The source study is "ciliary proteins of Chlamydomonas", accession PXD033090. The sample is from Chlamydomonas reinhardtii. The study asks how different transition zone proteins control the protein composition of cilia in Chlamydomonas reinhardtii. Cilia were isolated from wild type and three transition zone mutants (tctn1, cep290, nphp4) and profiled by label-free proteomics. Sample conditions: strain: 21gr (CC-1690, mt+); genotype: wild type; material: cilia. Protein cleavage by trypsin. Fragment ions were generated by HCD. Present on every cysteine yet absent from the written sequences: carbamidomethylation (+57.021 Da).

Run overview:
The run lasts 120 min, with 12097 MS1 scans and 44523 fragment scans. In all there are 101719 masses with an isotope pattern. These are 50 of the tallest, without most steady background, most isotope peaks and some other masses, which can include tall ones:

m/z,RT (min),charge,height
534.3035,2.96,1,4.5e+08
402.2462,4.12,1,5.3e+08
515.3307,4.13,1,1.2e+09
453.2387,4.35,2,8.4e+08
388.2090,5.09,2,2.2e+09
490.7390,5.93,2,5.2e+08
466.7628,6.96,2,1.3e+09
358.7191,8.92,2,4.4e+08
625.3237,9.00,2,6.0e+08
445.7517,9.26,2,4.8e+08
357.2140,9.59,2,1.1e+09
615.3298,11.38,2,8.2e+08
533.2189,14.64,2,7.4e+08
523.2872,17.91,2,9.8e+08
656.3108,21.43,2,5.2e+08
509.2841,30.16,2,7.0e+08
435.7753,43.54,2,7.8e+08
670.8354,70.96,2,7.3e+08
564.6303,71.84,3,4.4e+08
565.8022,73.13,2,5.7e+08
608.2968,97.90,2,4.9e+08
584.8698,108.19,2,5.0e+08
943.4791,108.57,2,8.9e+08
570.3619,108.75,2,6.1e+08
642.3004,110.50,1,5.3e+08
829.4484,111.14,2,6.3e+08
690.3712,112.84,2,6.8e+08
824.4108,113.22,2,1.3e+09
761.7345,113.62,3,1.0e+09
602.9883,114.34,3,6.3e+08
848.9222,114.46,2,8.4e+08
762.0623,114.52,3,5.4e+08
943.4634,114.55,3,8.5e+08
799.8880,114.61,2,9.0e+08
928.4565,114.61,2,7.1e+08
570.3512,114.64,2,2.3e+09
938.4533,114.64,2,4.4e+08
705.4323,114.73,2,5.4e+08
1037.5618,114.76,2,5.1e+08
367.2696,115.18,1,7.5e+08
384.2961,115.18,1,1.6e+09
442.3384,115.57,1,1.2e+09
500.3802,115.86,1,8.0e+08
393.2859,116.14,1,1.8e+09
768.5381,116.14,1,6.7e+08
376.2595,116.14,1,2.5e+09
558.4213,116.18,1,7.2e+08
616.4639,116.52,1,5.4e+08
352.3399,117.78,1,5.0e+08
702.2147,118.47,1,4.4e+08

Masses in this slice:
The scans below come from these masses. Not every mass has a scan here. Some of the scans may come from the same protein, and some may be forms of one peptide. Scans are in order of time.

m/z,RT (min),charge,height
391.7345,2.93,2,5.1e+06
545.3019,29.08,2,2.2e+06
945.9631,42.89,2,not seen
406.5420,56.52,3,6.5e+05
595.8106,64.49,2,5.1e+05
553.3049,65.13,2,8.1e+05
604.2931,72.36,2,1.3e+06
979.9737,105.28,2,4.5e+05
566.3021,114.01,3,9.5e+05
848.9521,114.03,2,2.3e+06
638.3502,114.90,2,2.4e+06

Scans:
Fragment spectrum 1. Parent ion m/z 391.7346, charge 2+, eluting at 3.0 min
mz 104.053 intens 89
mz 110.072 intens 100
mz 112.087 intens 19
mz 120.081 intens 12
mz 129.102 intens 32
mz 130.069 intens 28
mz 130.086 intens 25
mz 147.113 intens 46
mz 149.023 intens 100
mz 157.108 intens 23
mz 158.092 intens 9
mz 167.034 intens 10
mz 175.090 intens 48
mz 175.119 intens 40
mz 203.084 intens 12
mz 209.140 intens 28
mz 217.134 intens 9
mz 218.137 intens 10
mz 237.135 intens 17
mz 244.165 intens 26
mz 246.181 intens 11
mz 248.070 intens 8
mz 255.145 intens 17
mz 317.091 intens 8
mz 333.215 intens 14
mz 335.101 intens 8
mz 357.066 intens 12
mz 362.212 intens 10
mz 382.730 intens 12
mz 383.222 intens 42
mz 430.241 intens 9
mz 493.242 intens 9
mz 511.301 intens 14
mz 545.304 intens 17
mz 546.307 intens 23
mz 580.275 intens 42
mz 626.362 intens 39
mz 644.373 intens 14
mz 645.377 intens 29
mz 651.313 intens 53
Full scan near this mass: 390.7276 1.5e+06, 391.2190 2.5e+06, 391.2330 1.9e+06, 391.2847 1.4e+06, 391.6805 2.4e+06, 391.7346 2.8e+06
Match: RPVSAPR (99%)
Peak annotations:
mz,ion
112.087,R-NH3 immonium
157.108,y1-H2O
158.092,y1-NH3
175.119,y1
237.135,b2-NH3
255.145,y2-NH3
382.730,p-H2O²⁺
383.222,p-NH3²⁺
430.241,y4
511.301,b5
626.362,y6
Likely also present: MASCSVK/2 at m/z 391.68, with y1 147.113, b2 203.084, y2 246.181, y3 333.215, y4 493.242, y5 580.275, y6 651.313

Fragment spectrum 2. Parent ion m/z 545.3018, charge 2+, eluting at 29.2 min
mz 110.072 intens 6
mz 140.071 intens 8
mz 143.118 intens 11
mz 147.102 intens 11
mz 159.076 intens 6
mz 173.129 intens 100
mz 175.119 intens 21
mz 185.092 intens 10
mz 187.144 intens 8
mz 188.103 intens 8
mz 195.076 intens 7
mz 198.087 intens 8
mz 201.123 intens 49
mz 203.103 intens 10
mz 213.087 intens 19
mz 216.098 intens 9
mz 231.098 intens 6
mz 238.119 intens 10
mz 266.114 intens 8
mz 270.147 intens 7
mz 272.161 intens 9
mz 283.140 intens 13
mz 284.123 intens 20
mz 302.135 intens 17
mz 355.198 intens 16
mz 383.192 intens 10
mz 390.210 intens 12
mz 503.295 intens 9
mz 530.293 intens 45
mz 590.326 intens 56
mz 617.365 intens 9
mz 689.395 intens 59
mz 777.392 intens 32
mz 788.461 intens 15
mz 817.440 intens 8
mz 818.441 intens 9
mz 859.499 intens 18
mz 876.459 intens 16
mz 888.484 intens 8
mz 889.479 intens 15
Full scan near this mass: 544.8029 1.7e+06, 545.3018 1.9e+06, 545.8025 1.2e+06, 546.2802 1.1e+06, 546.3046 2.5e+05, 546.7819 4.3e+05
Match: ETAVVSITNR (99%)
Peak annotations:
mz,ion
175.119,y1
203.103,a2
213.087,b2-H2O
231.098,b2
272.161,int TAV
284.123,b3-H2O
302.135,b3
383.192,b4-H2O
390.210,y3
503.295,y4
590.326,y5
689.395,y6
788.461,y7
859.499,y8

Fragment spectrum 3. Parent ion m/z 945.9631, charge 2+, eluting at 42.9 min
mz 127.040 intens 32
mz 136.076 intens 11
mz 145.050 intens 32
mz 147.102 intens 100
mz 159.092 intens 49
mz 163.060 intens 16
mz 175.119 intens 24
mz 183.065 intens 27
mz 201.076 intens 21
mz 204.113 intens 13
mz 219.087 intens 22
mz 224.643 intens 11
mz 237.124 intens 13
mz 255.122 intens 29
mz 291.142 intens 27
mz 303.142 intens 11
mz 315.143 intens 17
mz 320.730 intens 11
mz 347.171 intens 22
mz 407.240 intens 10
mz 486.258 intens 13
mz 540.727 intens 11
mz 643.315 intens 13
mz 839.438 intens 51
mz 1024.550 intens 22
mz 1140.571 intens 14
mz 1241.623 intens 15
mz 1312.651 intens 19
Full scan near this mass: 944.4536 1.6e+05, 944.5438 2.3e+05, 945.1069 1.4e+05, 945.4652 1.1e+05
Match: TYWQATDGKPVAGQPDR picked at isotope +1 (90%)
Peak annotations:
mz,ion
136.076,Y immonium
159.092,W immonium
175.119,y1
237.124,a2
643.315,y6
839.438,y8
1024.550,y10

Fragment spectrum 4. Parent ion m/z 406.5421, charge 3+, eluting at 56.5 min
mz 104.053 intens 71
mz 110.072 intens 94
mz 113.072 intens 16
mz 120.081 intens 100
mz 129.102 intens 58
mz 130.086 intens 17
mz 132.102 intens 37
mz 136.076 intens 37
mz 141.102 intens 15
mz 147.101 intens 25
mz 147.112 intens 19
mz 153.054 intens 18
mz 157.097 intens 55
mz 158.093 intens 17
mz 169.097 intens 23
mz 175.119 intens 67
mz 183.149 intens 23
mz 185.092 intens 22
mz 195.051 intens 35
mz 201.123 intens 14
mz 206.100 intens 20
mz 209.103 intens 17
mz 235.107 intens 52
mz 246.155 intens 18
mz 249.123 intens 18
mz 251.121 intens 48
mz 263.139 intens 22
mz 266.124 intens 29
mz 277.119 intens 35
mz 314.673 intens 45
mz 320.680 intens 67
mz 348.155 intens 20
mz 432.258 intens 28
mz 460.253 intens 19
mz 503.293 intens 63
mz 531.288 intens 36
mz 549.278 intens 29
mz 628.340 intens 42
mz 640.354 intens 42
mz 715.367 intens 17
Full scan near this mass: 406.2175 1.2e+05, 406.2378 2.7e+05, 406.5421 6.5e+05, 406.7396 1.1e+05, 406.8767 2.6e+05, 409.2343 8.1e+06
Match: MFEAVHAVTGR (80%); else something unlisted (20%)
Peak annotations:
mz,ion
104.053,M immonium
110.072,H immonium
120.081,F immonium
158.093,y1-NH3
175.119,y1
201.123,int VT
209.103,int HA
249.123,int FE-CO
251.121,a2
277.119,int FE
320.680,y6²⁺
348.155,int FEA
432.258,y4
503.293,y5
640.354,y6

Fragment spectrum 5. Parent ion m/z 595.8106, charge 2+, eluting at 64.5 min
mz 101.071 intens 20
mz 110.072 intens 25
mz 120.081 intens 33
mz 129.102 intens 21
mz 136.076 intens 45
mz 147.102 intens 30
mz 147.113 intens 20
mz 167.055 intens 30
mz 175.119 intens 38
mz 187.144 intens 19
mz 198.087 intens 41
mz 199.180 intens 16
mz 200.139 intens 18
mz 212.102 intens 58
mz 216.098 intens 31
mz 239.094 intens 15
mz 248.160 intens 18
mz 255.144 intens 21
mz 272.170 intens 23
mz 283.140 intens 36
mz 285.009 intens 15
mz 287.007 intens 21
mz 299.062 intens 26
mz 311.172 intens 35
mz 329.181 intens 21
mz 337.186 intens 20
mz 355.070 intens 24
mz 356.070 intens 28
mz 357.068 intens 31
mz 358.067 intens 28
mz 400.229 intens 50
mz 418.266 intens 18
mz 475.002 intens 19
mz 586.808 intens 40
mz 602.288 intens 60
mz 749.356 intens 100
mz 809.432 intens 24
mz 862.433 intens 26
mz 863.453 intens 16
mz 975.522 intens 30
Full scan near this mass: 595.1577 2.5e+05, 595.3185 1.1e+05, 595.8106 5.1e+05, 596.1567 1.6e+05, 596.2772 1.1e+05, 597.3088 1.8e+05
Match: QSLLFSDQPR (99%)
Peak annotations:
mz,ion
101.071,a1
120.081,F immonium
175.119,y1
198.087,b2-H2O
216.098,b2
255.144,y2-NH3
272.170,y2
311.172,b3-H2O
329.181,b3
400.229,y3
586.808,p-H2O²⁺
602.288,y5
749.356,y6
862.433,y7
975.522,y8

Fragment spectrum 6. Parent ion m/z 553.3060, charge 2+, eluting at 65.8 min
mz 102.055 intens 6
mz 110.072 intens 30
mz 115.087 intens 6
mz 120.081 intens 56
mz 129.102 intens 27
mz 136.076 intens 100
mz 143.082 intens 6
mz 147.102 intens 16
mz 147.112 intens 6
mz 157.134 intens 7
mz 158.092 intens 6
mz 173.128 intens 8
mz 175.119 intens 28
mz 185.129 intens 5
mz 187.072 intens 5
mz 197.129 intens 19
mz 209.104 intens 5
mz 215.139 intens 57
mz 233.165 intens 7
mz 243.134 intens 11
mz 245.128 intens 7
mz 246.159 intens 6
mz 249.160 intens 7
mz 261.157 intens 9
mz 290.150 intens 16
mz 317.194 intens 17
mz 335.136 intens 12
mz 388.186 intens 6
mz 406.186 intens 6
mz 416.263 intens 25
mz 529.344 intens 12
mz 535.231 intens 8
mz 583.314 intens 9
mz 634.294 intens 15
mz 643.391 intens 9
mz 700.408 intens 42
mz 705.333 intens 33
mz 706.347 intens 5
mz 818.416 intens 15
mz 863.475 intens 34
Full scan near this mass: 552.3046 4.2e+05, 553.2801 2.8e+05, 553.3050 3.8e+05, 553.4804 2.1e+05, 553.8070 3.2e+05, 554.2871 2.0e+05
Match: ELYGNLVAAR (99%)
Peak annotations:
mz,ion
102.055,a1
136.076,Y immonium
158.092,y1-NH3
175.119,y1
215.139,a2
243.134,b2
246.159,y2
317.194,y3
335.136,int YGN
388.186,b3-H2O
416.263,y4
529.344,y5
643.391,y6
700.408,y7
863.475,y8
Likely also present: AAFLAVEACR/2 at m/z 554.28, with b2 143.082, b3 290.150, y3 406.186, y4 535.231, y6 705.333, y7 818.416

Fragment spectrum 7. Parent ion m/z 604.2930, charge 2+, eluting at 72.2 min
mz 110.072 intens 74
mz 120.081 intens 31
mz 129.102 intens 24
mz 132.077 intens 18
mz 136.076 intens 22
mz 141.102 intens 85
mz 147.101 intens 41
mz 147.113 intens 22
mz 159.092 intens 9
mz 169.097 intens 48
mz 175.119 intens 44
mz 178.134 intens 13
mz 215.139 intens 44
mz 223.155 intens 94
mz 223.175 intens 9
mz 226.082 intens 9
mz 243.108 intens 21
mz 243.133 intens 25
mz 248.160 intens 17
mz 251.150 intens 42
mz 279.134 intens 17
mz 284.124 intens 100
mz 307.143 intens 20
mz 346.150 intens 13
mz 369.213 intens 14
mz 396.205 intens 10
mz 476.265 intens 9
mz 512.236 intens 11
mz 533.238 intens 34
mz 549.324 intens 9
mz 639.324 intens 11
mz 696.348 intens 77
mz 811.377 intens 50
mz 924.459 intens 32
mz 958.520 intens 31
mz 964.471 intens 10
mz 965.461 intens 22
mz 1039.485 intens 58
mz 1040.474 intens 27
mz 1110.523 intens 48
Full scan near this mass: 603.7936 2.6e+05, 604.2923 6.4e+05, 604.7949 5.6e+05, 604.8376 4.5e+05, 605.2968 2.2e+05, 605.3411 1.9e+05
Match: PADLDGYAVMR (99%)
Peak annotations:
mz,ion
136.076,Y immonium
141.102,a2
169.097,b2
175.119,y1
284.124,b3
476.265,y4
512.236,b5
639.324,y5
696.348,y6
811.377,y7
924.459,y8
1039.485,y9
1110.523,y10

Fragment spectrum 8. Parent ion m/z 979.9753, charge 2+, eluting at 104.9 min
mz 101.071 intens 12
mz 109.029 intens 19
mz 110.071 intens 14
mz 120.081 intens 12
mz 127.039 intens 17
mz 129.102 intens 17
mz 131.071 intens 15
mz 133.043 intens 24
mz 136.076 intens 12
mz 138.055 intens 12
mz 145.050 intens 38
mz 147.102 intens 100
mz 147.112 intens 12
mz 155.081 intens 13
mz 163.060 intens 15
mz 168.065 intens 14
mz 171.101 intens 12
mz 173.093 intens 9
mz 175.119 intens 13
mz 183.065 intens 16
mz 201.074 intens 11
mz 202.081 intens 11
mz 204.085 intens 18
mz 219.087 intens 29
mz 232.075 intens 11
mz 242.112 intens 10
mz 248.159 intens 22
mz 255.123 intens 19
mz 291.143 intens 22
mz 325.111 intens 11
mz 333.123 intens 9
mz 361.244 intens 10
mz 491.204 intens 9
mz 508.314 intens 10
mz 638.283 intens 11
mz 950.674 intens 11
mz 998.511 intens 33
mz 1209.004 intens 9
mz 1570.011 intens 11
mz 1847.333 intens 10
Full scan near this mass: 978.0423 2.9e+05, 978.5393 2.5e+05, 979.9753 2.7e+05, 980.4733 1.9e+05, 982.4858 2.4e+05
Match: TACANSNLQPTEYFITK picked at isotope +1 (90%)
Peak annotations:
mz,ion
101.071,Q immonium
120.081,F immonium
129.102,y1-H2O
133.043,C(cam) immonium
136.076,Y immonium
147.112,y1
155.081,b2-H2O
173.093,b2
248.159,y2
333.123,b3
361.244,y3
508.314,y4
638.283,int PTEYF
998.511,y8

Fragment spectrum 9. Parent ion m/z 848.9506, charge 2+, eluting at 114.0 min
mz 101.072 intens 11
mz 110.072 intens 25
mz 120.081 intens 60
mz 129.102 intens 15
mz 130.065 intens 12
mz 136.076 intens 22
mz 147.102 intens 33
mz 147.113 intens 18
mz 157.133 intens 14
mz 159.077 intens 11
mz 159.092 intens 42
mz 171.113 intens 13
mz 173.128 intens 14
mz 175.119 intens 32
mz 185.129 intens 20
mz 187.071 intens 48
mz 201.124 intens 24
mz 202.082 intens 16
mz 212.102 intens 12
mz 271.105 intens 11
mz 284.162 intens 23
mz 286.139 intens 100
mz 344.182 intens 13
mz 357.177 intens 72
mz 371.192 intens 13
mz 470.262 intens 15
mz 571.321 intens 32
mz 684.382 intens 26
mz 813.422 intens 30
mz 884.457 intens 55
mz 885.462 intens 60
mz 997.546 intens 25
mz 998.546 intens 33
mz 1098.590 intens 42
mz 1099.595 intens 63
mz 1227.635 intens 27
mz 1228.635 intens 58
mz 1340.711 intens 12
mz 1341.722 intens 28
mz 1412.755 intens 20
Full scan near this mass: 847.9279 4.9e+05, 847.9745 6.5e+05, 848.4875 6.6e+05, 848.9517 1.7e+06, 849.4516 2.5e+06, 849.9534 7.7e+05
Match: DAVALETLAETATHVR (99%)
Peak annotations:
mz,ion
110.072,H immonium
157.133,int AL-CO
159.077,a2
171.113,int AV
175.119,y1
185.129,int AL
187.071,b2
286.139,b3
344.182,int LET
357.177,b4
470.262,b5
684.382,y6
997.546,y9
1098.590,y10
1227.635,y11
1340.711,y12

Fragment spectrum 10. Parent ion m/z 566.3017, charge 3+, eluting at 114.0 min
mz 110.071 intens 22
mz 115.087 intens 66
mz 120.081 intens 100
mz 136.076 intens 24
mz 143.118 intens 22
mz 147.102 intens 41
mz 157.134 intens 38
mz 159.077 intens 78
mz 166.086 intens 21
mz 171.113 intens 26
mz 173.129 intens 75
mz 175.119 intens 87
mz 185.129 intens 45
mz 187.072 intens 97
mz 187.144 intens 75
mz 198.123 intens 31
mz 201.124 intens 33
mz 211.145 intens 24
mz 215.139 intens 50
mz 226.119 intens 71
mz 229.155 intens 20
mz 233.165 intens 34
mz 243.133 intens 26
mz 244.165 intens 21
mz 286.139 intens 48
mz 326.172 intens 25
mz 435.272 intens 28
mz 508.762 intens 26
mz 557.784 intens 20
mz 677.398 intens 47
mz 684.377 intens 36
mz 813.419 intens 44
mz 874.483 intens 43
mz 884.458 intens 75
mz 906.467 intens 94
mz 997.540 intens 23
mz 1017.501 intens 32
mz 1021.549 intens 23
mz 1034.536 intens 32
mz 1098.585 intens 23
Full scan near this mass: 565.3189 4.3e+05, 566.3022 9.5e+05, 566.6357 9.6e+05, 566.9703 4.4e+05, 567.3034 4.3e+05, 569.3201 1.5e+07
Same neutral mass as scan 9, in a different charge state and at about the same time. Recurring here: that scan's b2, b3, y1, y6, y9 and y10.
Match: DAVALETLAETATHVR (99%)
Peak annotations:
mz,ion
110.071,H immonium
159.077,a2
175.119,y1
187.072,b2
286.139,b3
684.377,y6
813.419,b8
884.458,b9
997.540,y9
1098.585,y10

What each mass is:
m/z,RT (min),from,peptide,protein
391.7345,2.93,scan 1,RPVSAPR,AAA+ ATPase domain-containing protein (A0A2K3E2Q0)
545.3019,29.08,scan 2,ETAVVSITNR,AAA+ ATPase domain-containing protein (A0A2K3E2Q0)
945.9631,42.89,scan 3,TYWQATDGKPVAGQPDR picked at isotope +1,AAA+ ATPase domain-containing protein (A0A2K3E2Q0)
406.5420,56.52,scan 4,MFEAVHAVTGR (uncertain),"AAA+ ATPase domain-containing protein (A0A2K3E2Q0), if the peptide is right"
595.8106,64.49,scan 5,QSLLFSDQPR,AAA+ ATPase domain-containing protein (A0A2K3E2Q0)
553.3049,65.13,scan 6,ELYGNLVAAR,AAA+ ATPase domain-containing protein (A0A2K3E2Q0)
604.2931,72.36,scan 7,PADLDGYAVMR,AAA+ ATPase domain-containing protein (A0A2K3E2Q0)
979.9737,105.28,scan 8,TACANSNLQPTEYFITK picked at isotope +1,AAA+ ATPase domain-containing protein (A0A2K3E2Q0)
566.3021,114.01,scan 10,DAVALETLAETATHVR,AAA+ ATPase domain-containing protein (A0A2K3E2Q0)
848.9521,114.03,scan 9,DAVALETLAETATHVR,AAA+ ATPase domain-containing protein (A0A2K3E2Q0)
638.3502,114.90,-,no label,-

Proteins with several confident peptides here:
- Scans 1, 2, 3, 5, 6, 7, 8, 9 and 10: 8 peptides of AAA+ ATPase domain-containing protein (CHLRE_02g107350v5, A0A2K3E2Q0). These scans cover residues 117-126, 364-370, 769-778, 1166-1186, 1214-1229, 1850-1866 and 2180-2196 of its 4906 residues. Scan 4 may belong here too.